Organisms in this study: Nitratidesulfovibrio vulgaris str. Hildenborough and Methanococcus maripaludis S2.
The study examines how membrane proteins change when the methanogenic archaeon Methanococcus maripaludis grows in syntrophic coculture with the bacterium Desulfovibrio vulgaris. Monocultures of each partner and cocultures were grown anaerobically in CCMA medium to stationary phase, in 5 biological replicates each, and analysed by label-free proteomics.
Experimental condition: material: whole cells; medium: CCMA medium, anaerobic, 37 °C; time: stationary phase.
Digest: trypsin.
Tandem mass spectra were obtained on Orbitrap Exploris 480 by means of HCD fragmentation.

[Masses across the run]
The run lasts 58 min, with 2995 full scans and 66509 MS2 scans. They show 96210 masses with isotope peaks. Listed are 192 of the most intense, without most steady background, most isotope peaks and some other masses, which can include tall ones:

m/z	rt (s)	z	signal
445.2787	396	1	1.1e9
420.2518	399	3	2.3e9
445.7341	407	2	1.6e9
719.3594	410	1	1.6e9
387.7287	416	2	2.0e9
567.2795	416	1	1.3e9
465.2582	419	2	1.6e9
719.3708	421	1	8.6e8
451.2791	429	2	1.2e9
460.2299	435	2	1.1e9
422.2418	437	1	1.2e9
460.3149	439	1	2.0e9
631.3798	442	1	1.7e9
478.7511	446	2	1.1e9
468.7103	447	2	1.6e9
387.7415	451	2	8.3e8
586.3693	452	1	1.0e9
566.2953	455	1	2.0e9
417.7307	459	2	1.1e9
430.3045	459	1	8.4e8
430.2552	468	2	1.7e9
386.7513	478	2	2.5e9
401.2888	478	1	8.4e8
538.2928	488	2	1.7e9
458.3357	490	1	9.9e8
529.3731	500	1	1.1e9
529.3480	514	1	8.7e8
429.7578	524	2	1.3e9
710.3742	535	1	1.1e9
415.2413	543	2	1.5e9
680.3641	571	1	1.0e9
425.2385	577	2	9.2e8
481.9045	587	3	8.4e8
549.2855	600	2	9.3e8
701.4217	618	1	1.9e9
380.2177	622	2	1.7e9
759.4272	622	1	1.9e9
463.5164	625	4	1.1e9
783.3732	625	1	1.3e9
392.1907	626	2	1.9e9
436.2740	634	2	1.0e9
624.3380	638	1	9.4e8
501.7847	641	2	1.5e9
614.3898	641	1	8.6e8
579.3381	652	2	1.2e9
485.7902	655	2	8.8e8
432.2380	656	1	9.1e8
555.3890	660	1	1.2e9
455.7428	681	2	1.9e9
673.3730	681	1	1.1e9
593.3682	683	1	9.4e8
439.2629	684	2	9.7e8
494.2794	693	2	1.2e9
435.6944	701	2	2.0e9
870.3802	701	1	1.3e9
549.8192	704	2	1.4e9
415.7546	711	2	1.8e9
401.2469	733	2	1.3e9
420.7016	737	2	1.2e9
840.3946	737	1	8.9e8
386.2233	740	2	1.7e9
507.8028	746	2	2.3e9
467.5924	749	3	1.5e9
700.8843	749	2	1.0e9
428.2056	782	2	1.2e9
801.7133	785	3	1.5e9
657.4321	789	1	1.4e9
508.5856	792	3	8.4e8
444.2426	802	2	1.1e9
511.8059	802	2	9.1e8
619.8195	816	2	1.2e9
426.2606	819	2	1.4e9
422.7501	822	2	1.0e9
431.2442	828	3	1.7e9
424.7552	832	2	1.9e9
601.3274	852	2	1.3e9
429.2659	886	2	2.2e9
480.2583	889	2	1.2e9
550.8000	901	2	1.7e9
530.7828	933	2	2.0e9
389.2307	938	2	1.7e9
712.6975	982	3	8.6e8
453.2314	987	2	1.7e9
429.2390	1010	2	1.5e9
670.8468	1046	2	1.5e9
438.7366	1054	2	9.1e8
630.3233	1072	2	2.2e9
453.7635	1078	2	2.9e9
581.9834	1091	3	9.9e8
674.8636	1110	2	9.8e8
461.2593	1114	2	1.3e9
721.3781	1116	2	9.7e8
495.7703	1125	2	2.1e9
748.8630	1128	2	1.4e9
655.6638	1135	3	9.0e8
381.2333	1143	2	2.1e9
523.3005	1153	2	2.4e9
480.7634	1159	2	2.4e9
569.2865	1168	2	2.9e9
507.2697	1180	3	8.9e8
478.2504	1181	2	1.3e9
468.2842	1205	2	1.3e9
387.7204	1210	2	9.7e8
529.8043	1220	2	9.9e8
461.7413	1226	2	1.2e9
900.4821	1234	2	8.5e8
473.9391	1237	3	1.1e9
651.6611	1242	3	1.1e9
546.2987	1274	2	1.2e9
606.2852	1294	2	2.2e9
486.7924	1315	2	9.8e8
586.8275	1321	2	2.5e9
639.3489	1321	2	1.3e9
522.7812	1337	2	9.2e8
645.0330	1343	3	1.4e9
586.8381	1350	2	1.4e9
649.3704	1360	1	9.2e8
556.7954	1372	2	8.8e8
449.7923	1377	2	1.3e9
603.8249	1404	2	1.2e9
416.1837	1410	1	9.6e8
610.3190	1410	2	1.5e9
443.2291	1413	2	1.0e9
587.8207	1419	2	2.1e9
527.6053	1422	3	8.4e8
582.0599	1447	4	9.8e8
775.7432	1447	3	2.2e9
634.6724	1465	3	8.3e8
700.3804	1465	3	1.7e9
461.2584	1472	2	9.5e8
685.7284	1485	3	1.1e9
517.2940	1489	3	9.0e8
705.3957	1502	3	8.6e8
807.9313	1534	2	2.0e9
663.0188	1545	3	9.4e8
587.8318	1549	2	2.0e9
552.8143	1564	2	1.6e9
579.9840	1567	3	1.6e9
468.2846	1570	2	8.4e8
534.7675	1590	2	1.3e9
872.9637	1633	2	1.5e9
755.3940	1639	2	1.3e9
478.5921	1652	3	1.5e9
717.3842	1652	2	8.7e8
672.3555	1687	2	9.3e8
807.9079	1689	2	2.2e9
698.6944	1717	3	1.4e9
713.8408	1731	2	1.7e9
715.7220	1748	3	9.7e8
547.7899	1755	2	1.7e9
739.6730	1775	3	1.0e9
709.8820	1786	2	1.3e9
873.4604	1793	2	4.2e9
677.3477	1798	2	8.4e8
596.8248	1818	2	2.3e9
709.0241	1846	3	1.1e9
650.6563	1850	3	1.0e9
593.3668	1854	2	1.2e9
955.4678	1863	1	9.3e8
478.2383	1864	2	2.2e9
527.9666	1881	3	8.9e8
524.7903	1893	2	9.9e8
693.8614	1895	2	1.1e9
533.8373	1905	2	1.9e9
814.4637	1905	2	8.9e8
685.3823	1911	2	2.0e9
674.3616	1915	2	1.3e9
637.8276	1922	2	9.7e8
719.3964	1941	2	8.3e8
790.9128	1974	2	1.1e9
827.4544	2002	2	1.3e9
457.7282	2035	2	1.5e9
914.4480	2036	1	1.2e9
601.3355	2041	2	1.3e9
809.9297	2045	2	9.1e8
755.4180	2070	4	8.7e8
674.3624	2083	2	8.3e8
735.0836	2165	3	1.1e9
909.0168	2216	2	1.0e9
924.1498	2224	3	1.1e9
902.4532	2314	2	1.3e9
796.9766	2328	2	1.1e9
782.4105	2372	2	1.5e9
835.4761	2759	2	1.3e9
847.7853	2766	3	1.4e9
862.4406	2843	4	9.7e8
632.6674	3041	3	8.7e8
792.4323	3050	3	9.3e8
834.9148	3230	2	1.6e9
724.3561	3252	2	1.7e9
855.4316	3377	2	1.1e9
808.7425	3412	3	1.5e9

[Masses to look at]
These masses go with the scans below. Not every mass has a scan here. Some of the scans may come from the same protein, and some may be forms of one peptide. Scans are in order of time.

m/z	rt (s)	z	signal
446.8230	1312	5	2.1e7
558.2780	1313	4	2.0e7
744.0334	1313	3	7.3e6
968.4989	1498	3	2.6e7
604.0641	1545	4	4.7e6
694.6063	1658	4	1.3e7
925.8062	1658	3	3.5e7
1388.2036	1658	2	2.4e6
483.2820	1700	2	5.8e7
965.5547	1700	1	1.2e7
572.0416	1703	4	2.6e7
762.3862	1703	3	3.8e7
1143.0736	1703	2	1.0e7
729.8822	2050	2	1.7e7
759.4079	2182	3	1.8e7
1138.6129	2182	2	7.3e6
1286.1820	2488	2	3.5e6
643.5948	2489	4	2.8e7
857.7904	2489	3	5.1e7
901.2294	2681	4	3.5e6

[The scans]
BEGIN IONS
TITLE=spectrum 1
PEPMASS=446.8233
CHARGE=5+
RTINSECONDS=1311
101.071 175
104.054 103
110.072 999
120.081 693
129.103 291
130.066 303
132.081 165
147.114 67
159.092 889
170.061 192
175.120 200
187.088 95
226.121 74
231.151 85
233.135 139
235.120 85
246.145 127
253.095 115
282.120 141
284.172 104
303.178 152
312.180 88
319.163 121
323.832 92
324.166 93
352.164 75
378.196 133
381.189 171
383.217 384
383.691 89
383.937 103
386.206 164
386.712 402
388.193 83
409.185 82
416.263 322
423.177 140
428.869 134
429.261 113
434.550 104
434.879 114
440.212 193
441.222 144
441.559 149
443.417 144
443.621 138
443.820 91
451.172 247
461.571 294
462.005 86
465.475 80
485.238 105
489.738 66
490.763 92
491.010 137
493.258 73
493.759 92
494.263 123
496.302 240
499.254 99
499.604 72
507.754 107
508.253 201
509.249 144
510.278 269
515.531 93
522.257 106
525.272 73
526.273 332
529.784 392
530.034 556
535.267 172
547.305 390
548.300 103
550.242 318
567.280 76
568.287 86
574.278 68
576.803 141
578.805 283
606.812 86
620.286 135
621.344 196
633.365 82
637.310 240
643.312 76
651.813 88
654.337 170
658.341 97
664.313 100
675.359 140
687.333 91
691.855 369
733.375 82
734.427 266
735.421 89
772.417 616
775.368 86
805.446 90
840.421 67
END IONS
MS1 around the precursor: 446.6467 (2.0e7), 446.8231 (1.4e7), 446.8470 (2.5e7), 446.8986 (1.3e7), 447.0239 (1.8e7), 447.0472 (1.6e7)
Assigned peaks: 147.11 y(1) +K; 284.17 y(2) +H; 526.27 y(4) +NQ; 654.34 y(5) +Q; 840.42 y(6) +W; 535.27 y(9)^2 +GTA; 574.28 y(14)^3; 510.28 b(4); 507.75 b(8)^2; 129.10 y(1)-H2O; 509.25 y(4)-NH3; 637.31 y(5)-NH3; 319.16 y(5)-NH3^2; 493.26 b(4)-NH3; 651.81 b(11)-NH3^2; 687.33 b(12)-NH3^2; 443.42 precursor-NH3^5; 101.07 imm. Q; 110.07 imm. H; 120.08 imm. F; 159.09 imm. W; 443.62 precursor-NH3^5 13C; 443.82 precursor-NH3^5 13C2
Proposed peptide: KFPHFYGHFGTAWQNQHK
Reliability: probable, 90%
Source protein: Hydroxylamine reductase (hcp, A0A0H3A6S9, Nitratidesulfovibrio vulgaris)
Apparently also in the isolation window: LGVDHVILPEHDVATHLAHR/5 at m/z 446.65, with 175.12 y(1); 312.18 y(2); 383.22 y(3); 496.30 y(4); 621.34 b(6); 633.37 y(5); 734.43 b(7); 805.45 y(7)

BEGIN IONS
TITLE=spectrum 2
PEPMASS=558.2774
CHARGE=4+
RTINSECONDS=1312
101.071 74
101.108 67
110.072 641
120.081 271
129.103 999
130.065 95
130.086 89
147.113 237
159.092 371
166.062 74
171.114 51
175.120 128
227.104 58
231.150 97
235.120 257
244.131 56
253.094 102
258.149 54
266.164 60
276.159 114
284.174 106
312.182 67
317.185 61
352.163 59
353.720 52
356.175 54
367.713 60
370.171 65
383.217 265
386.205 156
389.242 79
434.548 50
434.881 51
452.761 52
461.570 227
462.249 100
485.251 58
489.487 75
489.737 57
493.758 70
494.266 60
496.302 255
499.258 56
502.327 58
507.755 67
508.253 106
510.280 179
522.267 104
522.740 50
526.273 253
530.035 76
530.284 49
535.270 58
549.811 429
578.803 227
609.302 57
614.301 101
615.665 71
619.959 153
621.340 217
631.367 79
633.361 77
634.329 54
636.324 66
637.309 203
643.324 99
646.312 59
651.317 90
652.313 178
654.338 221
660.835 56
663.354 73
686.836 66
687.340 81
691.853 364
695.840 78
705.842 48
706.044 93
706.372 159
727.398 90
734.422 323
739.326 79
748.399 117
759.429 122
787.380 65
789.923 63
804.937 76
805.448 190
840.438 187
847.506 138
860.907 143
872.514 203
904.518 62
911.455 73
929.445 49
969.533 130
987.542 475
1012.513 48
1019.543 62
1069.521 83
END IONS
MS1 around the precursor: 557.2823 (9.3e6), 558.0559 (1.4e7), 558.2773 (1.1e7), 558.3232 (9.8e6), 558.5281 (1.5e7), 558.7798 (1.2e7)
The same neutral mass as scan 1, in a different charge state and at about the same time. Shared peaks include scan 1's b(4), b(8)^2, y(1), y(2), y(4), y(5) and y(9)^2.
Assigned peaks: 147.11 y(1) +K; 284.17 y(2) +H; 526.27 y(4) +NQ; 654.34 y(5) +Q; 911.46 y(7) +AW; 1012.51 y(8) +T; 1069.52 y(9) +G; 535.27 y(9)^2; 705.84 y(12)^2 +GHF; 787.38 y(13)^2 +Y; 860.91 y(14)^2 +F; 929.45 y(15)^2 +H; 619.96 y(15)^3; 652.31 y(16)^3 +P; 489.49 y(16)^4; 510.28 b(4); 507.76 b(8)^2; 695.84 b(12)^2; 129.10 y(1)-H2O; 130.09 y(1)-NH3; 266.16 y(2)-H2O; 637.31 y(5)-NH3; 651.32 b(11)-H2O^2; 686.84 b(12)-H2O^2; 687.34 b(12)-NH3^2; 101.11 a(1); 101.07 imm. Q; 110.07 imm. H; 120.08 imm. F; 159.09 imm. W; 489.74 y(16)^4 13C
Proposed peptide: KFPHFYGHFGTAWQNQHK
Reliability: confident, 99%
Source protein: Hydroxylamine reductase (hcp, A0A0H3A6S9, Nitratidesulfovibrio vulgaris)
Apparently also in the isolation window: LGVDHVILPEHDVATHLAHR/4 at m/z 558.06, with 171.11 b(2); 175.12 y(1); 312.18 y(2); 383.22 y(3); 496.30 y(4); 522.27 b(5); 621.34 b(6); 633.36 y(5); 734.42 b(7); 805.45 y(7); 847.51 b(8); 904.52 y(8); 1019.54 y(9)

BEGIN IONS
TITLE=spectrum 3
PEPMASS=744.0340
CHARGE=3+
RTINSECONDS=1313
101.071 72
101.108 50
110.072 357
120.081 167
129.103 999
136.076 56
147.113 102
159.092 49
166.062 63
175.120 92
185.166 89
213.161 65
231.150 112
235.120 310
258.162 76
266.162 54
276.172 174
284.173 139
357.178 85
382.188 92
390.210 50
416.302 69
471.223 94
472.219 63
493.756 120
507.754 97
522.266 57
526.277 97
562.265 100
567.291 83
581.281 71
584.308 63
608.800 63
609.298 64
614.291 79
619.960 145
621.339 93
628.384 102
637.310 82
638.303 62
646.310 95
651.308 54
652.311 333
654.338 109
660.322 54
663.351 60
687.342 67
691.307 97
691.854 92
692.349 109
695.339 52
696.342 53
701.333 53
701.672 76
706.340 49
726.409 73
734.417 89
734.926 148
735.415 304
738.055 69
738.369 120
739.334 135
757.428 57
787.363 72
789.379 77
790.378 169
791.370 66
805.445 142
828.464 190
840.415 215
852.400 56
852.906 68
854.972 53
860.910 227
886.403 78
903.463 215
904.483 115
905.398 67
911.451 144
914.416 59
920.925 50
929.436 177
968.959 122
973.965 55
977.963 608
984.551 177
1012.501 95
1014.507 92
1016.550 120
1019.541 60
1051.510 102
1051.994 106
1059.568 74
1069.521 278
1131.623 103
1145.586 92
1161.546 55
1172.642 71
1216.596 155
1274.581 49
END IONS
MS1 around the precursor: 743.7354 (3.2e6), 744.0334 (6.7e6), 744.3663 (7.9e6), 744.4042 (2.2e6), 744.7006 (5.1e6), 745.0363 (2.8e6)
Same neutral mass as scan 1, at another charge and at about the same time. Shared peaks include scan 1's b(8)^2, y(1), y(2), y(4), y(5) and y(6).
Assigned peaks: 147.11 y(1) +K; 284.17 y(2) +H; 526.28 y(4) +NQ; 654.34 y(5) +Q; 840.42 y(6) +W; 911.45 y(7) +A; 1012.50 y(8) +T; 1069.52 y(9) +G; 1216.60 y(10) +F; 608.80 y(10)^2; 860.91 y(14)^2; 929.44 y(15)^2 +H; 619.96 y(15)^3; 977.96 y(16)^2 +P; 652.31 y(16)^3; 701.33 y(17)^3 +F; 276.17 b(2) +KF; 1014.51 b(8); 507.75 b(8)^2; 581.28 b(9)^2 +F; 660.32 b(11)^2 +GT; 852.91 b(14)^2 +AWQ; 973.97 b(16)^2 +NQ; 129.10 y(1)-H2O; 266.16 y(2)-H2O; 637.31 y(5)-NH3; 852.40 y(14)-NH3^2; 920.93 y(15)-NH3^2; 968.96 y(16)-H2O^2; 258.16 b(2)-H2O; 101.11 a(1); 382.19 int. FPH; 739.33 int. PHFYGH; 101.07 imm. Q; 110.07 imm. H; 120.08 imm. F; 136.08 imm. Y; 159.09 imm. W; 609.30 y(10)^2 13C; 701.67 y(17)^3 13C
Proposed peptide: KFPHFYGHFGTAWQNQHK
Reliability: confident, 99%
Source protein: Hydroxylamine reductase (hcp, A0A0H3A6S9, Nitratidesulfovibrio vulgaris)
Apparently also in the isolation window: LGVDHVILPEHDVATHLAHR/3 at m/z 743.74, with 175.12 y(1); 522.27 b(5); 621.34 b(6); 805.45 y(7); 1019.54 y(9)

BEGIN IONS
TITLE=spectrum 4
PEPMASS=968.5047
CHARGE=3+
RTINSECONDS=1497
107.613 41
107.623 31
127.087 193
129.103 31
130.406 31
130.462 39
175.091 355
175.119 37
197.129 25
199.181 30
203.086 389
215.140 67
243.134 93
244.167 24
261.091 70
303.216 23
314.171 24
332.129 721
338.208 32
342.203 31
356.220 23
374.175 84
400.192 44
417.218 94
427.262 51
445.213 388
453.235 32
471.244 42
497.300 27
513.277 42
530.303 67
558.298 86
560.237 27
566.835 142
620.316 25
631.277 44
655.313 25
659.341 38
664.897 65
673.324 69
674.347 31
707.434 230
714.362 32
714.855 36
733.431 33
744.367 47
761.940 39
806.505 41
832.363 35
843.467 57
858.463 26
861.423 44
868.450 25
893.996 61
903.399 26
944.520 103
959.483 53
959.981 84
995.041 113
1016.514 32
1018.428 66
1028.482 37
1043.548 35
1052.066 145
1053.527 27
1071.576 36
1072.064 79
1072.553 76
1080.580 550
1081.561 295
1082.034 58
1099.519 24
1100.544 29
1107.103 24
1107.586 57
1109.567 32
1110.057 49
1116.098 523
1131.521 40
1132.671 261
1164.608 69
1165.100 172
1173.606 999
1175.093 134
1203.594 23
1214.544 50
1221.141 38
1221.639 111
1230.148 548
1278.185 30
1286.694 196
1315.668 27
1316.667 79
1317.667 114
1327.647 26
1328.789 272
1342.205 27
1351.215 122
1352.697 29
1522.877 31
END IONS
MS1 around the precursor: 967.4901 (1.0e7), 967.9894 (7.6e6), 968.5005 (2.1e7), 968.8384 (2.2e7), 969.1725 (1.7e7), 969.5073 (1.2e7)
Assigned peaks: 303.22 y(2) +RK; 497.30 y(4) +GH; 707.43 y(6) +PL; 806.51 y(7) +V; 1132.67 y(10) +PTQ; 566.84 y(10)^2; 1328.79 y(12) +PV; 664.90 y(12)^2; 733.43 y(13)^2 +H; 1522.88 y(14) +G; 761.94 y(14)^2; 843.47 y(15)^2 +Y; 894.00 y(16)^2 +T; 944.52 y(17)^2 +T; 995.04 y(18)^2 +T; 1052.07 y(19)^2 +N; 1080.58 y(20)^2 +G; 1116.10 y(21)^2 +A; 1173.61 y(22)^2 +D; 1230.15 y(23)^2 +L; 1286.69 y(24)^2 +L; 1351.22 y(25)^2 +E; 203.09 b(2) +AM; 332.13 b(3) +E; 445.21 b(4) +L; 558.30 b(5) +L; 673.32 b(6) +D; 744.37 b(7) +A; 129.10 y(1)-H2O; 1043.55 y(19)-NH3^2; 1071.58 y(20)-H2O^2; 1072.06 y(20)-NH3^2; 1107.10 y(21)-H2O^2; 1107.59 y(21)-NH3^2; 1164.61 y(22)-H2O^2; 1165.10 y(22)-NH3^2; 1221.14 y(23)-H2O^2; 1221.64 y(23)-NH3^2; 1278.19 y(24)-NH3^2; 1342.21 y(25)-H2O^2; 655.31 b(6)-H2O; 1099.52 b(11)-H2O; 175.09 a(2); 417.22 a(4); 530.30 a(5); 197.13 int. PV; 215.14 int. EL-CO; 243.13 int. EL; 261.09 int. ME; 338.21 int. ELL-H2O; 342.20 int. LLD; 356.22 int. ELL; 374.18 int. MEL
Proposed peptide: AMELLDAGNTTTYGHPVPTQVPLGHRK
Reliability: confident, 99%
Source protein: Hydroxylamine reductase (hcp, A0A0H3A6S9, Nitratidesulfovibrio vulgaris)

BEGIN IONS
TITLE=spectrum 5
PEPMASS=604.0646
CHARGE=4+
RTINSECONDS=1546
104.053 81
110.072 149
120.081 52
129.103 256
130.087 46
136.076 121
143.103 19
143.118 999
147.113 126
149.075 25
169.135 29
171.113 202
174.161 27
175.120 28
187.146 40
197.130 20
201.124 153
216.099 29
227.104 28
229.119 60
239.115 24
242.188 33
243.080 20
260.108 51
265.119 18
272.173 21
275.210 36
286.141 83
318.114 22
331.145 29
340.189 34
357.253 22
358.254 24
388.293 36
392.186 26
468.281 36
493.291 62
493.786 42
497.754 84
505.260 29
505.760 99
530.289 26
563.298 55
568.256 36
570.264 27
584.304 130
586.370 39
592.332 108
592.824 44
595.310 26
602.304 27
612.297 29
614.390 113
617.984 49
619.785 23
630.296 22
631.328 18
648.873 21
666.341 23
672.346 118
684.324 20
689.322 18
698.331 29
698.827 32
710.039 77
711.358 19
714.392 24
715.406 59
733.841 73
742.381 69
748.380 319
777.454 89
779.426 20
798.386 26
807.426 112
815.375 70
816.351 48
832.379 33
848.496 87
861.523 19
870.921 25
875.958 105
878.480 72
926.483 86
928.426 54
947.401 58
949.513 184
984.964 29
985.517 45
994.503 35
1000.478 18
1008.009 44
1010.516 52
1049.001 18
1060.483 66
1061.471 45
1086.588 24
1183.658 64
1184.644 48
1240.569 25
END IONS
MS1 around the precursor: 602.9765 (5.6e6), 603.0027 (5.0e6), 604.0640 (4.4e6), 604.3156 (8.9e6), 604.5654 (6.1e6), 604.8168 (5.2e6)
Assigned peaks: 147.11 y(1) +K; 275.21 y(2) +K; 388.29 y(3) +L; 614.39 y(5) +PE; 777.45 y(6) +Y; 848.50 y(7) +A; 1086.59 y(9) +TH; 1183.66 y(10) +P; 592.33 y(10)^2; 648.87 y(11)^2 +L; 714.39 y(12)^2 +M; 807.43 y(14)^2 +GE; 875.96 y(15)^2 +H; 584.30 y(15)^3; 926.48 y(16)^2 +T; 617.98 y(16)^3; 1008.01 y(17)^2 +Y; 672.35 y(17)^3; 710.04 y(18)^3 +I; 748.38 y(19)^3 +D; 171.11 b(2) +GI; 286.14 b(3) +D; 129.10 y(1)-H2O; 130.09 y(1)-NH3; 143.12 a(2); 201.12 int. ID-CO; 227.10 int. PE; 229.12 int. ID; 239.12 int. TH; 242.19 int. LK; 265.12 int. YT; 318.11 int. GEM; 340.19 int. PEL; 392.19 int. DIY; 468.28 int. PELK; 104.05 imm. M; 110.07 imm. H; 136.08 imm. Y
Proposed peptide: GIDIYTHGEMLPTHAYPELKK
Reliability: confident, 99%
Source protein: Hydroxylamine reductase (hcp, A0A0H3A6S9, Nitratidesulfovibrio vulgaris)
Apparently also in the isolation window: MQAYEGLQLR/2 at m/z 604.81, with 175.12 y(1); 260.11 b(2); 331.15 b(3); 586.37 y(5); 878.48 y(7); 949.51 y(8)

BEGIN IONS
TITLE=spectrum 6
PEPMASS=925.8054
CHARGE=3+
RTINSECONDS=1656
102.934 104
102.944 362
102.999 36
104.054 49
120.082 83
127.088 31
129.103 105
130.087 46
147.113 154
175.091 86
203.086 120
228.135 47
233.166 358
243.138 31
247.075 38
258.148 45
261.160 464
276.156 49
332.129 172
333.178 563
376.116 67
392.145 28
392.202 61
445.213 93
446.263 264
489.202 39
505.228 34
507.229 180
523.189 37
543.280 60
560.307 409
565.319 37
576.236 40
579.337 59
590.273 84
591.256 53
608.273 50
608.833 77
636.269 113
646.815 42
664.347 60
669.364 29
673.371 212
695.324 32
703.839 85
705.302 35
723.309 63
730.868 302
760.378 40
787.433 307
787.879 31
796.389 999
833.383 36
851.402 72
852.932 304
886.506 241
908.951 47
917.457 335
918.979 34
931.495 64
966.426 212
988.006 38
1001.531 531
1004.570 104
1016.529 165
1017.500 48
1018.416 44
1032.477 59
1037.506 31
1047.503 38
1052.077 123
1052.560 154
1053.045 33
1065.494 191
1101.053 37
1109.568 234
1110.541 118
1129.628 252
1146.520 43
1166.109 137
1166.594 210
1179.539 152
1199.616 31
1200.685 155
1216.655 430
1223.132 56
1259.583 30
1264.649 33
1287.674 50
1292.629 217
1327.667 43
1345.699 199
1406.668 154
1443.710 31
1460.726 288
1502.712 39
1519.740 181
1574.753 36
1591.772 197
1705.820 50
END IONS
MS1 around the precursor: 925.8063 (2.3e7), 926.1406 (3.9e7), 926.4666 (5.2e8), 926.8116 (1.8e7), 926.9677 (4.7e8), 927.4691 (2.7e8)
Compared with scan 4, this peptide measures about 128.10 Da lighter. Shared peaks include scan 4's b(2), b(3) and b(4). Moved by the same mass, divided by the ion's charge: that scan's y(6) to 579.34 (y(5) here), y(10) to 1004.57 (y(9) here), y(12) to 1200.69 (y(11) here), y(19)^2 to 988.01 (y(18)^2 here), y(20)^2 to 1016.53 (y(19)^2 here).
Assigned peaks: 579.34 y(5); 1004.57 y(9); 1200.69 y(11) +PV; 669.36 y(12)^2 +H; 988.01 y(18)^2; 1016.53 y(19)^2 +G; 1109.57 y(21)^2 +DA; 1166.11 y(22)^2 +L; 203.09 b(2) +AM; 332.13 b(3) +E; 445.21 b(4) +L; 1101.05 y(21)-NH3^2; 1292.63 b(25)-NH3^2; 175.09 a(2); 104.05 imm. M
Proposed peptide: AMELLDAGNTTTYGHPVPTQVPLGHR
Reliability: probable, 90%
Source protein: Hydroxylamine reductase (hcp, A0A0H3A6S9, Nitratidesulfovibrio vulgaris)
Apparently also in the isolation window: FLMDESKDVNINIGEK/2 at m/z 926.47, with 147.11 y(1); 261.16 b(2); 276.16 y(2); 333.18 y(3); 392.20 b(3); 446.26 y(4); 507.23 b(4); 560.31 y(5); 636.27 b(5); 723.31 b(6); 787.43 y(7); 851.40 b(7); 886.51 y(8); 966.43 b(8); 1001.53 y(9); 1065.49 b(9); 1129.63 y(10); 1179.54 b(10); 1216.66 y(11); 1345.70 y(12); 1406.67 b(12); 1460.73 y(13); 1591.77 y(14); 1705.82 b(15)

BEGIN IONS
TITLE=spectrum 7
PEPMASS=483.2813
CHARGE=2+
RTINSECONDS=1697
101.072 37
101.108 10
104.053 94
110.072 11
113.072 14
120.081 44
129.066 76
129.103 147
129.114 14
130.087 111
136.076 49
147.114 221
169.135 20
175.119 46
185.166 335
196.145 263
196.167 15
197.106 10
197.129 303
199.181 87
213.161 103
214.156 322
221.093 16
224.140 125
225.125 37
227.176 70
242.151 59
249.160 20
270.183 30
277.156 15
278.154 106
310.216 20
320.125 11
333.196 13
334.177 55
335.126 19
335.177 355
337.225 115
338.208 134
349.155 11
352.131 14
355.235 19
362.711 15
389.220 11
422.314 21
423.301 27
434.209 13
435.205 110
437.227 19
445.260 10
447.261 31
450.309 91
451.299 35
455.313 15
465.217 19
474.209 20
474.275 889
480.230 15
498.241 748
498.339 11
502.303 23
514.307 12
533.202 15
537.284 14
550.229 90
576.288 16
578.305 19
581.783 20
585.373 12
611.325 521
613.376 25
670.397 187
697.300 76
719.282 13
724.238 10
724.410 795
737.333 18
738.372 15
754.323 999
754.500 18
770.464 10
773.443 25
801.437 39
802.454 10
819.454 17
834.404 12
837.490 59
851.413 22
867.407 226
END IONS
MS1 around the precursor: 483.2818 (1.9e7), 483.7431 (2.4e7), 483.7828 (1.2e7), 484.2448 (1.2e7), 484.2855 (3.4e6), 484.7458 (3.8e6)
Assigned peaks: 147.11 y(1) +K; 278.15 y(2) +M; 335.18 y(3) +G; 498.24 y(4) +Y; 611.33 y(5) +L; 724.41 y(6) +L; 362.71 y(6)^2; 837.49 y(7) +I; 242.15 b(2) +QI; 355.24 b(3) +L; 819.45 b(7); 129.10 y(1)-H2O; 130.09 y(1)-NH3; 480.23 y(4)-H2O; 224.14 b(2)-H2O; 225.13 b(2)-NH3; 337.23 b(3)-H2O; 338.21 b(3)-NH3; 450.31 b(4)-H2O; 451.30 b(4)-NH3; 613.38 b(5)-H2O; 670.40 b(6)-H2O; 801.44 b(7)-H2O; 101.07 a(1); 214.16 a(2); 474.28 precursor-H2O^2; 199.18 int. IL-CO; 221.09 int. YG; 227.18 int. IL; 249.16 int. LY-CO; 277.16 int. LY; 334.18 int. LYG; 447.26 int. LLYG; 465.22 int. LYGM; 101.11 imm. K; 104.05 imm. M; 136.08 imm. Y
Proposed peptide: QILLYGMK
Reliability: confident, 99%
Source protein: Hydroxylamine reductase (hcp, A0A0H3A6S9, Nitratidesulfovibrio vulgaris)
Apparently also in the isolation window: VLGFDMER/2 at m/z 483.74, with 175.12 y(1); 213.16 b(2); 270.18 b(3); 435.21 y(3); 550.23 y(4); 697.30 y(5); 754.32 y(6); 867.41 y(7)

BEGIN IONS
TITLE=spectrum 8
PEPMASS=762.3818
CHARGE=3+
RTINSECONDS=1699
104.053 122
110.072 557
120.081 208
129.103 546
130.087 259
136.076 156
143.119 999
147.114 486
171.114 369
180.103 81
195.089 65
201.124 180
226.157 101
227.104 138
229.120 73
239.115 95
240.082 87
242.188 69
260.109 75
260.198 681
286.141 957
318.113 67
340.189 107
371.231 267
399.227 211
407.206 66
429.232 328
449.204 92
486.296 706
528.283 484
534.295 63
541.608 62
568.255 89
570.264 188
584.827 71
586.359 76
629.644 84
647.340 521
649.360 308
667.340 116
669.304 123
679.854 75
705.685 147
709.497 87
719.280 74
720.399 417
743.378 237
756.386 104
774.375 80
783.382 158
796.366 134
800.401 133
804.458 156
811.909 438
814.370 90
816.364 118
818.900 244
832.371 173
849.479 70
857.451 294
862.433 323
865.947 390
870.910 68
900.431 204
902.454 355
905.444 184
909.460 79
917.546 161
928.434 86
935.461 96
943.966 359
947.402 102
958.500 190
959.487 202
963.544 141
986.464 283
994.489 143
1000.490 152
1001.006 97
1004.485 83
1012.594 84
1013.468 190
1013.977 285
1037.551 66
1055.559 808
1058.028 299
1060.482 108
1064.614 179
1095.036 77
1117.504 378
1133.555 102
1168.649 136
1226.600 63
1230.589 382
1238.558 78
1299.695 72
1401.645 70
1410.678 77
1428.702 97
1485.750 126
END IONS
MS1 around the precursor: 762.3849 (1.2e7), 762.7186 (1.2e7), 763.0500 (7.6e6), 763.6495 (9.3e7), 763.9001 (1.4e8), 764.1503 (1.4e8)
Relative to scan 5, the neutral mass is about 128.11 Da lighter. The peaks in common include that scan's b(2), b(3) and y(1). Moved by the same mass: that scan's y(5) to 486.30 (y(4) here), y(6) to 649.36 (y(5) here), y(7) to 720.40 (y(6) here), y(9) to 958.50 (y(8) here), y(10) to 1055.56 (y(9) here).
Assigned peaks: 147.11 y(1) +K; 260.20 y(2) +L; 486.30 y(4) +PE; 649.36 y(5) +Y; 720.40 y(6) +A; 857.45 y(7) +H; 429.23 y(7)^2; 958.50 y(8) +T; 1055.56 y(9) +P; 528.28 y(9)^2; 1168.65 y(10) +L; 584.83 y(10)^2; 1299.70 y(11) +M; 1485.75 y(13) +GE; 743.38 y(13)^2; 811.91 y(14)^2 +H; 862.43 y(15)^2 +T; 943.97 y(16)^2 +Y; 667.34 y(17)^3 +I; 1058.03 y(18)^2 +D; 705.69 y(18)^3; 171.11 b(2) +GI; 286.14 b(3) +D; 399.23 b(4) +I; 800.40 b(7) +YTH; 986.46 b(9) +GE; 1117.50 b(10) +M; 1230.59 b(11) +L; 1428.70 b(13) +PT; 783.38 b(14)^2 +H; 818.90 b(15)^2 +A; 900.43 b(16)^2 +Y; 129.10 y(1)-H2O; 130.09 y(1)-NH3; 242.19 y(2)-H2O; 371.23 y(3)-H2O; 1037.55 y(9)-H2O; 935.46 y(16)-NH3^2; 1410.68 b(13)-H2O; 774.38 b(14)-H2O^2; 143.12 a(2); 756.39 precursor-H2O^3; 195.09 int. HG; 201.12 int. ID-CO; 227.10 int. PE; 229.12 int. ID; 239.12 int. TH; 318.11 int. GEM; 340.19 int. PEL; 407.21 int. PTHA; 104.05 imm. M; 110.07 imm. H; 136.08 imm. Y
Proposed peptide: GIDIYTHGEMLPTHAYPELK
Reliability: confident, 99%
Source protein: Hydroxylamine reductase (hcp, A0A0H3A6S9, Nitratidesulfovibrio vulgaris)

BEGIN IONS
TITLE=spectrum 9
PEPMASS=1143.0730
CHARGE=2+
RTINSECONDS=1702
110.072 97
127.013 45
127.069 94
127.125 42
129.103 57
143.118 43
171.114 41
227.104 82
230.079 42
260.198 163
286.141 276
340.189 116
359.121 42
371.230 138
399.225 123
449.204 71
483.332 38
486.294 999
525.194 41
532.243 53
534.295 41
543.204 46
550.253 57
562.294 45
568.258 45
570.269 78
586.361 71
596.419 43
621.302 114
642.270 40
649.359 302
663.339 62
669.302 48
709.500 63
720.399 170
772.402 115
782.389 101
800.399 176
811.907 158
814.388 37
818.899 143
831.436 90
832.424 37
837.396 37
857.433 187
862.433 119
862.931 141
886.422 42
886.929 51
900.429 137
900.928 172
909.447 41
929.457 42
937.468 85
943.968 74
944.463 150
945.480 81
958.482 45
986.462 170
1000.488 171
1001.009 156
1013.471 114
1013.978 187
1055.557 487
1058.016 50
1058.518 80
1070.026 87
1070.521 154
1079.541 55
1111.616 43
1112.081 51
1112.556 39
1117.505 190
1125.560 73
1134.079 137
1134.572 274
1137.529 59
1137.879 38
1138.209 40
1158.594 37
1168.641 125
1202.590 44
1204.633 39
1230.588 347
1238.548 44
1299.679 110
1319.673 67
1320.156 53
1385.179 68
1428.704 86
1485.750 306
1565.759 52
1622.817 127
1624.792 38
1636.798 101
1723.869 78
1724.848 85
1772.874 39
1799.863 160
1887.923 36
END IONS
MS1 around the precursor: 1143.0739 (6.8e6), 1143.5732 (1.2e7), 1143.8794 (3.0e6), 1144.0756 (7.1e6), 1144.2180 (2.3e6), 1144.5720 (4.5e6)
The same neutral mass as scan 8, at another charge and at about the same time. The peaks in common include scan 8's y(9), y(10), y(11), y(13), y(14)^2, y(15)^2, y(16)^2 and y(18)^2.
Assigned peaks: 260.20 y(2) +LK; 486.29 y(4) +PE; 649.36 y(5) +Y; 720.40 y(6) +A; 1055.56 y(9) +PTH; 1168.64 y(10) +L; 1299.68 y(11) +M; 1485.75 y(13) +GE; 1622.82 y(14) +H; 811.91 y(14)^2; 1723.87 y(15) +T; 862.43 y(15)^2; 943.97 y(16)^2 +Y; 1058.02 y(18)^2 +DI; 171.11 b(2) +GI; 286.14 b(3) +D; 399.23 b(4) +I; 562.29 b(5) +Y; 663.34 b(6) +T; 800.40 b(7) +H; 986.46 b(9) +GE; 1117.51 b(10) +M; 1230.59 b(11) +L; 1428.70 b(13) +PT; 1565.76 b(14) +H; 1636.80 b(15) +A; 818.90 b(15)^2; 1799.86 b(16) +Y; 900.43 b(16)^2; 1013.47 b(18)^2 +PE; 1070.03 b(19)^2 +L; 129.10 y(1)-H2O; 371.23 y(3)-H2O; 782.39 b(7)-H2O; 550.25 b(10)-H2O^2; 143.12 a(2); 534.30 a(5); 772.40 a(7); 1202.59 a(11); 1134.08 precursor-H2O^2; 1134.57 precursor-NH3^2; 227.10 int. PE; 340.19 int. PEL; 570.27 int. PTHAY; 110.07 imm. H; 862.93 y(15)^2 13C; 900.93 b(16)^2 13C; 944.46 y(16)^2 13C; 1013.98 b(18)^2 13C; 1058.52 y(18)^2 13C; 1070.52 b(19)^2 13C
Proposed peptide: GIDIYTHGEMLPTHAYPELK
Reliability: confident, 99%
Source protein: Hydroxylamine reductase (hcp, A0A0H3A6S9, Nitratidesulfovibrio vulgaris)

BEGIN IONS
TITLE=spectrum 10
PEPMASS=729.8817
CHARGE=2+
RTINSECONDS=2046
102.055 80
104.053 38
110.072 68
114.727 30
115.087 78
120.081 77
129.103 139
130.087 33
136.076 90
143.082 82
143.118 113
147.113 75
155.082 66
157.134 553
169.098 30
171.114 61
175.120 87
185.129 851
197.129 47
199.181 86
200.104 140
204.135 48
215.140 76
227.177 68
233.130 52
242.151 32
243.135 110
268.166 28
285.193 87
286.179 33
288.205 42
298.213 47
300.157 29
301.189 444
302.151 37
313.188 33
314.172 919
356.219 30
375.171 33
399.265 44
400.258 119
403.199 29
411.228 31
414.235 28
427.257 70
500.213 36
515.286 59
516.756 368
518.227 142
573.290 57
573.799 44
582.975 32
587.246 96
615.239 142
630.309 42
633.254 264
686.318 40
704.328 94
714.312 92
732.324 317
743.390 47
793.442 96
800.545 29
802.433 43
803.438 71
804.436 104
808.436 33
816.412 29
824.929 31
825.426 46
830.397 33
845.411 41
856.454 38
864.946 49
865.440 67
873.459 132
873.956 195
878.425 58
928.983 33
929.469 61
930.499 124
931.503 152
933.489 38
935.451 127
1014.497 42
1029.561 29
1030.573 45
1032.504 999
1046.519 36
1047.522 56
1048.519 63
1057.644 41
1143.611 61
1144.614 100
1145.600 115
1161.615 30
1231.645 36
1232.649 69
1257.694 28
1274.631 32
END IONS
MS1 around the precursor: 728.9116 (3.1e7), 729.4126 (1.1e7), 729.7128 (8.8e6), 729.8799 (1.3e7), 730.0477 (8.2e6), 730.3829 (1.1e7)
Assigned peaks: 147.11 y(1) +K; 204.14 y(2) +G; 301.19 y(3) +P; 400.26 y(4) +V; 515.29 y(5) +D; 630.31 y(6) +D; 878.43 y(8) +FT; 935.45 y(9) +G; 1032.50 y(10) +P; 516.76 y(10)^2; 1274.63 y(12) +EL; 185.13 b(2) +AL; 314.17 b(3) +E; 427.26 b(4) +L; 129.10 y(1)-H2O; 130.09 y(1)-NH3; 1014.50 y(10)-H2O; 157.13 a(2); 286.18 a(3); 399.27 a(4); 155.08 int. PG; 197.13 int. VP; 215.14 int. LE-CO; 243.14 int. LE; 268.17 int. LPG; 302.15 int. PGF; 356.22 int. LEL; 403.20 int. PGFT; 518.23 int. PGFTD; 633.25 int. PGFTDD; 102.06 imm. E; 120.08 imm. F
Proposed peptide: ALELPGFTDDVPGK
Reliability: confident, 99%
Source protein: Hydroxylamine reductase (hcp, A0A0H3A6S9, Nitratidesulfovibrio vulgaris)
Apparently also in the isolation window: AAGLEPYNNLNVHGYWLVR/3 at m/z 729.38, with 143.08 b(2); 175.12 y(1); 200.10 b(3); 313.19 b(4); 793.44 y(6); 930.50 y(7); 1029.56 y(8); 1143.61 y(9)

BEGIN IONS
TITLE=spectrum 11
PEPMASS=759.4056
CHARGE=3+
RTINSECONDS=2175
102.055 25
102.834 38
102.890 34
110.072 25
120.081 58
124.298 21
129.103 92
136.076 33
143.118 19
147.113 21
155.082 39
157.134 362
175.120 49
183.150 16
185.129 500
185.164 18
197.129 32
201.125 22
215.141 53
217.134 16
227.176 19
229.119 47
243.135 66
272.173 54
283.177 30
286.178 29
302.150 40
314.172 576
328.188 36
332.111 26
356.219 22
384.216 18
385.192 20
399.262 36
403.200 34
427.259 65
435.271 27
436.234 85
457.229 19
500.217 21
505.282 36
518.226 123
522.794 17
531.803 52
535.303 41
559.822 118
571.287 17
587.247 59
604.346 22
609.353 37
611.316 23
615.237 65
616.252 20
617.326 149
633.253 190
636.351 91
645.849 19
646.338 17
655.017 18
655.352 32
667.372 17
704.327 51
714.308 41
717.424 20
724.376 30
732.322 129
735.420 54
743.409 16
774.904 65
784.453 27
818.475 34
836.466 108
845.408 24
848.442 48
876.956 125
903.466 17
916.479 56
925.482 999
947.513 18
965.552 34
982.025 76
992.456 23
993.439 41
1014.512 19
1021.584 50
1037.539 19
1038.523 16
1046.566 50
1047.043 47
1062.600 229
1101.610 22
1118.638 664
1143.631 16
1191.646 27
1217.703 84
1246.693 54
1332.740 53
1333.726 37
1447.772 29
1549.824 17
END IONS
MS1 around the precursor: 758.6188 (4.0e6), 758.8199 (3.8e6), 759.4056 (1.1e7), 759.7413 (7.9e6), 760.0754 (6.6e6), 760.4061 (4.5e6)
Relative to scan 10, this peptide measures about 817.45 Da heavier. Recurring here: scan 10's b(2), b(3) and b(4). Shifted by that mass: that scan's y(2) to 1021.58 (y(10) here), y(3) to 1118.64 (y(11) here), y(4) to 1217.70 (y(12) here), y(5) to 1332.74 (y(13) here), y(6) to 1447.77 (y(14) here).
Assigned peaks: 175.12 y(1) +R; 436.23 y(4) +GFG; 535.30 y(5) +V; 636.35 y(6) +T; 735.42 y(7) +V; 836.47 y(8) +T; 1021.58 y(10) +GK; 1118.64 y(11) +P; 559.82 y(11)^2; 1217.70 y(12) +V; 609.35 y(12)^2; 1332.74 y(13) +D; 1447.77 y(14) +D; 724.38 y(14)^2; 774.90 y(15)^2 +T; 848.44 y(16)^2 +F; 876.96 y(17)^2 +G; 925.48 y(18)^2 +P; 982.03 y(19)^2 +L; 655.02 y(19)^3; 185.13 b(2) +AL; 314.17 b(3) +E; 427.26 b(4) +L; 1101.61 y(11)-NH3; 916.48 y(18)-H2O^2; 1037.54 y(20)-H2O^2; 1014.51 b(20)-NH3^2; 157.13 a(2); 286.18 a(3); 399.26 a(4); 155.08 int. PG; 197.13 int. VP; 201.13 int. TV; 215.14 int. LE-CO; 243.14 int. LE; 283.18 int. PGK; 302.15 int. PGF; 332.11 int. TDD; 356.22 int. LEL; 403.20 int. PGFT; 518.23 int. PGFTD; 633.25 int. PGFTDD; 102.06 imm. E; 120.08 imm. F; 655.35 y(19)^3 13C
Proposed peptide: ALELPGFTDDVPGKTVTVGFGR
Reliability: confident, 99%
Source protein: Hydroxylamine reductase (hcp, A0A0H3A6S9, Nitratidesulfovibrio vulgaris)

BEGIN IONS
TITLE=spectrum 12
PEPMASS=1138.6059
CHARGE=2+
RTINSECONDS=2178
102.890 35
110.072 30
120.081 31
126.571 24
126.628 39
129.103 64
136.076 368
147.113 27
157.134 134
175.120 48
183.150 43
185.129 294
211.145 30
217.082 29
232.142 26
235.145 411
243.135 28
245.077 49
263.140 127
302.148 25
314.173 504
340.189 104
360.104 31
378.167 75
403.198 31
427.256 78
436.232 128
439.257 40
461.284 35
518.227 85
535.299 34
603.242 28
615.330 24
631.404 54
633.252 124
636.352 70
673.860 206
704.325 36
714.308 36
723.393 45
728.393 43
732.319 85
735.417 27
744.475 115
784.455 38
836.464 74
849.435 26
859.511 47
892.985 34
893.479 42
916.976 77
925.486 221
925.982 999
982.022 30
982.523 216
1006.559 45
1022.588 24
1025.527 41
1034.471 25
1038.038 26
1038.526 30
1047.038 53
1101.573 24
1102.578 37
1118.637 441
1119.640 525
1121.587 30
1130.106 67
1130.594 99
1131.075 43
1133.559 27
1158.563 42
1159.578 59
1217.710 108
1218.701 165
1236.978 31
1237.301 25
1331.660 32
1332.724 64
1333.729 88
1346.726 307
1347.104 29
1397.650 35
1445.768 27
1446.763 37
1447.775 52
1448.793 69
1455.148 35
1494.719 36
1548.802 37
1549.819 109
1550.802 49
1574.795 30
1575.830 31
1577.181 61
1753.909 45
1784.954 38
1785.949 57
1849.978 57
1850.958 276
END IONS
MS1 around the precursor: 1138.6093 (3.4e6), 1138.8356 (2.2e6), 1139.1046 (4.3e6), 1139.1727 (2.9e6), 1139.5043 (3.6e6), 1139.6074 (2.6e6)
The same neutral mass as scan 11, in a different charge state and at about the same time. Shared peaks include that scan's y(7), y(8), y(11), y(12), y(13), y(14), y(18)^2 and y(19)^2.
Assigned peaks: 175.12 y(1) +R; 232.14 y(2) +G; 436.23 y(4) +GF; 535.30 y(5) +V; 636.35 y(6) +T; 735.42 y(7) +V; 836.46 y(8) +T; 1118.64 y(11) +PGK; 1217.71 y(12) +V; 1332.72 y(13) +D; 1447.78 y(14) +D; 1548.80 y(15) +T; 1849.98 y(18) +PGF; 925.49 y(18)^2; 982.02 y(19)^2 +L; 185.13 b(2) +AL; 314.17 b(3) +E; 427.26 b(4) +L; 728.39 b(7) +PGF; 1158.56 b(11); 916.98 y(18)-NH3^2; 1038.04 y(20)-NH3^2; 157.13 a(2); 1130.11 precursor-NH3^2; 340.19 int. ELP; 403.20 int. PGFT; 518.23 int. PGFTD; 633.25 int. PGFTDD; 120.08 imm. F; 1119.64 y(11) 13C; 1333.73 y(13) 13C
Proposed peptide: ALELPGFTDDVPGKTVTVGFGR
Reliability: confident, 99%
Source protein: Hydroxylamine reductase (hcp, A0A0H3A6S9, Nitratidesulfovibrio vulgaris)

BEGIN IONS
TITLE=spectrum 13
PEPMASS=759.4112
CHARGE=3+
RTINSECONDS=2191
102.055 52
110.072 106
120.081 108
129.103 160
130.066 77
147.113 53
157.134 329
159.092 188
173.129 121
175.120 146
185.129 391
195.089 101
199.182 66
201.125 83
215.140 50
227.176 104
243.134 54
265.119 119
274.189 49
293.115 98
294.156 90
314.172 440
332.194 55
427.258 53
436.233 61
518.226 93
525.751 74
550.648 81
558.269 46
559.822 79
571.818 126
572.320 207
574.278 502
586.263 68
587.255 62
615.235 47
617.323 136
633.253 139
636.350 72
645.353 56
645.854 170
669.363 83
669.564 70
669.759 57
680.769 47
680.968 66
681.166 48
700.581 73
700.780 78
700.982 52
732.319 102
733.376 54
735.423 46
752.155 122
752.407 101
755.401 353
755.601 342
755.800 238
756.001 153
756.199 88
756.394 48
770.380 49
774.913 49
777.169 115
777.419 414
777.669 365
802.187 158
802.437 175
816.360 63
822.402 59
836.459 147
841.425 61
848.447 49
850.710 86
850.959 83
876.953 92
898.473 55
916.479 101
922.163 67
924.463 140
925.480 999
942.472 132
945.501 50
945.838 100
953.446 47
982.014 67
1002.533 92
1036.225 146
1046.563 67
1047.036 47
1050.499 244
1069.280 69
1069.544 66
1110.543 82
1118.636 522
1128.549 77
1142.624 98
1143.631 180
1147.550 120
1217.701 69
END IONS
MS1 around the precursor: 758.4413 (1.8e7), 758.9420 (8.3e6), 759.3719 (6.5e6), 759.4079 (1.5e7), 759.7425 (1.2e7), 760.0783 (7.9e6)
The same neutral mass as scan 12, at another charge and at about the same time. The peaks in common include scan 12's y(4), y(6), y(7), y(8), y(11), y(12), y(18)^2 and y(19)^2.
Assigned peaks: 175.12 y(1) +R; 436.23 y(4) +GFG; 636.35 y(6) +TV; 735.42 y(7) +V; 836.46 y(8) +T; 1118.64 y(11) +PGK; 559.82 y(11)^2; 1217.70 y(12) +V; 774.91 y(15)^2 +TDD; 848.45 y(16)^2 +F; 876.95 y(17)^2 +G; 925.48 y(18)^2 +P; 982.01 y(19)^2 +L; 185.13 b(2) +AL; 314.17 b(3) +E; 427.26 b(4) +L; 916.48 y(18)-H2O^2; 157.13 a(2); 518.23 int. PGFTD; 633.25 int. PGFTDD; 102.06 imm. E; 120.08 imm. F
Proposed peptide: ALELPGFTDDVPGKTVTVGFGR
Reliability: confident, 99%
Source protein: Hydroxylamine reductase (hcp, A0A0H3A6S9, Nitratidesulfovibrio vulgaris)
Apparently also in the isolation window: TVVFAHDATWPPMEFVDANK/3 at m/z 759.04, with 147.11 y(1); 201.13 b(2); 332.19 y(3); 822.40 y(7); 841.43 b(8); 942.47 b(9); 953.45 y(8); 1050.50 y(9); 1128.55 b(10); 1147.55 y(10)

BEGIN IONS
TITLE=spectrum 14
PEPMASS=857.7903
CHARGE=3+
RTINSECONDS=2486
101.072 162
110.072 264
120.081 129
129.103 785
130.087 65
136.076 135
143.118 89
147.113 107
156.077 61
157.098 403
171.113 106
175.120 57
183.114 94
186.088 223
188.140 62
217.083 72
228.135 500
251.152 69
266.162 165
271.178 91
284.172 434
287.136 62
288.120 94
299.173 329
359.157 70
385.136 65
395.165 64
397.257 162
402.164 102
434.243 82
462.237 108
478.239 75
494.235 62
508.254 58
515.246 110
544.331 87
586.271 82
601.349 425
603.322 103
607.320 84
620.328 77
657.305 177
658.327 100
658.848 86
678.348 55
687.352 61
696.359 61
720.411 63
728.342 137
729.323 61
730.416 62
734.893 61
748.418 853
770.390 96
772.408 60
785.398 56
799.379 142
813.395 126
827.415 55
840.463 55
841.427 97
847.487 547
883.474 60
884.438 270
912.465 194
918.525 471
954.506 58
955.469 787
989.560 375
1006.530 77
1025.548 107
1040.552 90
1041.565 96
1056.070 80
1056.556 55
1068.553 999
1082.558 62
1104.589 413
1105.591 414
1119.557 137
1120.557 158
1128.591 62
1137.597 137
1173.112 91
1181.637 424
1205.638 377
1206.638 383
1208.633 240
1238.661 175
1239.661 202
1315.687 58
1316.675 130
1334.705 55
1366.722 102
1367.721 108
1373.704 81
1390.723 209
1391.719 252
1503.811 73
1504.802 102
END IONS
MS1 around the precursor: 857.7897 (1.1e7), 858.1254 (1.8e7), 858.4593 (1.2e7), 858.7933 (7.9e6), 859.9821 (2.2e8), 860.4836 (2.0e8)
Assigned peaks: 147.11 y(1) +K; 284.17 y(2) +H; 397.26 y(3) +L; 544.33 y(4) +F; 601.35 y(5) +G; 748.42 y(6) +F; 847.49 y(7) +V; 918.53 y(8) +A; 989.56 y(9) +A; 1104.59 y(10) +D; 1205.64 y(11) +T; 603.32 y(11)^2; 1390.72 y(13) +GQ; 1503.81 y(14) +L; 157.10 b(2) +GV; 228.14 b(3) +A; 299.17 b(4) +A; 462.24 b(5) +Y; 813.40 b(8) +VDH; 884.44 b(9) +A; 955.47 b(10) +A; 478.24 b(10)^2; 1068.55 b(11) +I; 1181.64 b(12) +L; 1238.66 b(13) +G; 1366.72 b(14) +Q; 827.42 b(17)^2 +TDA; 912.47 b(19)^2 +AV; 130.09 y(1)-NH3; 266.16 y(2)-H2O; 1315.69 y(12)-H2O; 1316.68 y(12)-NH3; 1373.70 y(13)-NH3; 687.35 y(13)-NH3^2; 1128.59 y(21)-NH3^2; 658.33 b(7)-H2O; 129.10 a(2); 271.18 a(4); 434.24 a(5); 785.40 a(8); 1040.55 a(11); 143.12 int. VA-CO; 171.11 int. VA; 186.09 int. GQ; 217.08 int. TD; 251.15 int. LH; 287.14 int. GQT; 288.12 int. TDA; 359.16 int. TDAA; 402.16 int. GQTD; 101.07 imm. Q; 110.07 imm. H; 120.08 imm. F; 136.08 imm. Y; 1105.59 y(10) 13C; 1206.64 y(11) 13C; 1239.66 b(13) 13C; 1367.72 b(14) 13C; 1391.72 y(13) 13C; 1504.80 y(14) 13C
Proposed peptide: GVAAYVDHAAILGQTDAAVFGFLHK
Reliability: confident, 99%
Source protein: Hydroxylamine reductase (hcp, A0A0H3A6S9, Nitratidesulfovibrio vulgaris)

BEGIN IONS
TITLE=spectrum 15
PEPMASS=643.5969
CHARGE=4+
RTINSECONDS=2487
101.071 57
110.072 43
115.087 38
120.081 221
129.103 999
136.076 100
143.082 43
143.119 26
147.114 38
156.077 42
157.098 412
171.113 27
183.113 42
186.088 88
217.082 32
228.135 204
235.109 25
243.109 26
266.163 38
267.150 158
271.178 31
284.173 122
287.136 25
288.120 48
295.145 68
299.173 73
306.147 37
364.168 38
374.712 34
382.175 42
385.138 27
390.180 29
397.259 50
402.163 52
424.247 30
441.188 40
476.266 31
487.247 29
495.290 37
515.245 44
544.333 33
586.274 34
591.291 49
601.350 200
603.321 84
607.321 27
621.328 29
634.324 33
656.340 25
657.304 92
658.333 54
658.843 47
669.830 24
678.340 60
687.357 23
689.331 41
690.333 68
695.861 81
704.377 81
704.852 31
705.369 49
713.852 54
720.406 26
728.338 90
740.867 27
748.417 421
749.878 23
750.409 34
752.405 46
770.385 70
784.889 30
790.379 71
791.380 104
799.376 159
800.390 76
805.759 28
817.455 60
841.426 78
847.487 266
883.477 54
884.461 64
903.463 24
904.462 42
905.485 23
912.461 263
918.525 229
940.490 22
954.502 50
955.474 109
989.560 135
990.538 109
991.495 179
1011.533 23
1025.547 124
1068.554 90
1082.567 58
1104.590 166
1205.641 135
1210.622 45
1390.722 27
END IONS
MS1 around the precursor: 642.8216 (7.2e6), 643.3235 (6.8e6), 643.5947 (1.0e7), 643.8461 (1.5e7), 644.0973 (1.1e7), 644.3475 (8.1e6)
Same neutral mass as scan 14, in a different charge state and at about the same time. The peaks in common include that scan's y(6), y(7), y(8), y(9), y(10), y(11), y(11)^2 and y(13).
Assigned peaks: 147.11 y(1) +K; 284.17 y(2) +H; 397.26 y(3) +L; 544.33 y(4) +F; 601.35 y(5) +G; 748.42 y(6) +F; 374.71 y(6)^2; 847.49 y(7) +V; 424.25 y(7)^2; 918.53 y(8) +A; 989.56 y(9) +A; 495.29 y(9)^2; 1104.59 y(10) +D; 1205.64 y(11) +T; 603.32 y(11)^2; 1390.72 y(13) +GQ; 695.86 y(13)^2; 752.41 y(14)^2 +L; 805.76 y(23)^3; 157.10 b(2) +GV; 228.14 b(3) +A; 299.17 b(4) +A; 955.47 b(10); 1068.55 b(11) +I; 266.16 y(2)-H2O; 267.15 y(2)-NH3; 658.84 y(12)-NH3^2; 687.36 y(13)-NH3^2; 903.46 b(19)-H2O^2; 129.10 a(2); 271.18 a(4); 115.09 int. AA-CO; 143.08 int. AA; 143.12 int. VA-CO; 171.11 int. VA; 186.09 int. GQ; 217.08 int. TD; 235.11 int. AY; 287.14 int. GQT; 288.12 int. TDA; 306.15 int. AAY; 402.16 int. GQTD; 101.07 imm. Q; 110.07 imm. H; 120.08 imm. F; 136.08 imm. Y
Proposed peptide: GVAAYVDHAAILGQTDAAVFGFLHK
Reliability: confident, 99%
Source protein: Hydroxylamine reductase (hcp, A0A0H3A6S9, Nitratidesulfovibrio vulgaris)

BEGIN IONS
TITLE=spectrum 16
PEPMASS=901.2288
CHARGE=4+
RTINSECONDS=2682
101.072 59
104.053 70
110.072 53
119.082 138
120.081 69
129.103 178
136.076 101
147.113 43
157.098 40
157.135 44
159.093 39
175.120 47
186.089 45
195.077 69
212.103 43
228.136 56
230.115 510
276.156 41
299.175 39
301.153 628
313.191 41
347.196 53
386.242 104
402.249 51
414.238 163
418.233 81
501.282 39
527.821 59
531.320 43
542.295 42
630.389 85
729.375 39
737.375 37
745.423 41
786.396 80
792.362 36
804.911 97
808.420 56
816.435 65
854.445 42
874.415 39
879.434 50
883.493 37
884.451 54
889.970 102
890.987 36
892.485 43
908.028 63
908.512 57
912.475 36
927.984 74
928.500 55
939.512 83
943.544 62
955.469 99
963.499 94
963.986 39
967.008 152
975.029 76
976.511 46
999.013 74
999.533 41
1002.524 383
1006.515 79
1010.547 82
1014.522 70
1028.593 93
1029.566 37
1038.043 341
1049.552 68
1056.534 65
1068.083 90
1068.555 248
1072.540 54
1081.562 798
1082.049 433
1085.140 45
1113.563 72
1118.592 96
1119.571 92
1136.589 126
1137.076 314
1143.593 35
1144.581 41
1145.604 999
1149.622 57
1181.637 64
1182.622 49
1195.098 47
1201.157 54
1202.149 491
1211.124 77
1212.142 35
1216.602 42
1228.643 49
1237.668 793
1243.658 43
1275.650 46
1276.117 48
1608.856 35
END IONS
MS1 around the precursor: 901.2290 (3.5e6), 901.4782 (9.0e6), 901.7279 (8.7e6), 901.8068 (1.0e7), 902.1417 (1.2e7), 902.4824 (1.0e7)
Relative to scan 15, this peptide measures about 1030.53 Da heavier. Shared peaks include scan 15's b(2), b(3), b(4), b(10) and b(11). Moved by the same mass, divided by the ion's charge: that scan's y(6)^2 to 889.97 (y(17)^2 here), y(7)^2 to 939.51 (y(18)^2 here), y(9)^2 to 1010.55 (y(20)^2 here), y(11)^2 to 1118.59 (y(22)^2 here), y(13)^2 to 1211.12 (y(24)^2 here).
Assigned peaks: 175.12 y(1) +R; 402.25 y(4) +GVA; 737.38 y(7) +GYD; 879.43 y(9) +AA; 1049.55 y(11) +GL; 816.44 y(16)^2; 889.97 y(17)^2 +F; 939.51 y(18)^2 +V; 975.03 y(19)^2 +A; 1010.55 y(20)^2 +A; 1118.59 y(22)^2 +TD; 1182.62 y(23)^2 +Q; 1211.12 y(24)^2 +G; 157.10 b(2) +GV; 228.14 b(3) +A; 299.18 b(4) +A; 955.47 b(10); 1068.56 b(11) +I; 1181.64 b(12) +L; 912.48 b(19)^2; 1014.52 b(21)^2 +FG; 1144.58 b(23)^2 +FL; 1119.57 b(34)^3; 129.10 a(2); 101.07 imm. Q; 110.07 imm. H; 120.08 imm. F; 136.08 imm. Y
Proposed peptide: GVAAYVDHAAILGQTDAAVFGFLHKGLAAGYDGVAR
Reliability: confident, 99%
Source protein: Hydroxylamine reductase (hcp, A0A0H3A6S9, Nitratidesulfovibrio vulgaris)
Apparently also in the isolation window: TQAIQSAAESTEMLLRIDDVIAAEK/3 at m/z 901.80, with 147.11 y(1); 230.12 b(2); 276.16 y(2); 301.15 b(3); 347.20 y(3); 414.24 b(4); 418.23 y(4); 531.32 y(5); 542.30 b(5); 630.39 y(6)

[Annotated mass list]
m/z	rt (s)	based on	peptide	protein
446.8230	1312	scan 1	KFPHFYGHFGTAWQNQHK	hcp
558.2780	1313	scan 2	KFPHFYGHFGTAWQNQHK	hcp
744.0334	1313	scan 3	KFPHFYGHFGTAWQNQHK	hcp
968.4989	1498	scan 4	AMELLDAGNTTTYGHPVPTQVPLGHRK	hcp
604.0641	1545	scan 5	GIDIYTHGEMLPTHAYPELKK	hcp
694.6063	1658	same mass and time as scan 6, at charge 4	AMELLDAGNTTTYGHPVPTQVPLGHR	hcp
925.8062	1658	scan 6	AMELLDAGNTTTYGHPVPTQVPLGHR	hcp
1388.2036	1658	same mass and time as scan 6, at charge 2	AMELLDAGNTTTYGHPVPTQVPLGHR	hcp
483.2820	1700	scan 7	QILLYGMK	hcp
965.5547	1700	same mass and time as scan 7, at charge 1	QILLYGMK	hcp
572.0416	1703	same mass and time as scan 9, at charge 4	GIDIYTHGEMLPTHAYPELK	hcp
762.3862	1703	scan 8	GIDIYTHGEMLPTHAYPELK	hcp
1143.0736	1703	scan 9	GIDIYTHGEMLPTHAYPELK	hcp
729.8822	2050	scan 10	ALELPGFTDDVPGK	hcp
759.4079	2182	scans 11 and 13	ALELPGFTDDVPGKTVTVGFGR	hcp
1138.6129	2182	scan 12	ALELPGFTDDVPGKTVTVGFGR	hcp
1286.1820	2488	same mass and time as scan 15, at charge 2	GVAAYVDHAAILGQTDAAVFGFLHK	hcp
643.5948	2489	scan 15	GVAAYVDHAAILGQTDAAVFGFLHK	hcp
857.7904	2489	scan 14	GVAAYVDHAAILGQTDAAVFGFLHK	hcp
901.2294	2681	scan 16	GVAAYVDHAAILGQTDAAVFGFLHKGLAAGYDGVAR	hcp

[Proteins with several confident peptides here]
- Scans 1, 2, 3, 4, 5, 6, 7, 8, 9, 10, 11, 12, 13, 14, 15 and 16: 10 peptides of Hydroxylamine reductase (hcp, A0A0H3A6S9, Nitratidesulfovibrio vulgaris). These scans cover residues 170-213, 232-258, 283-320 and 373-394 of its 566 residues.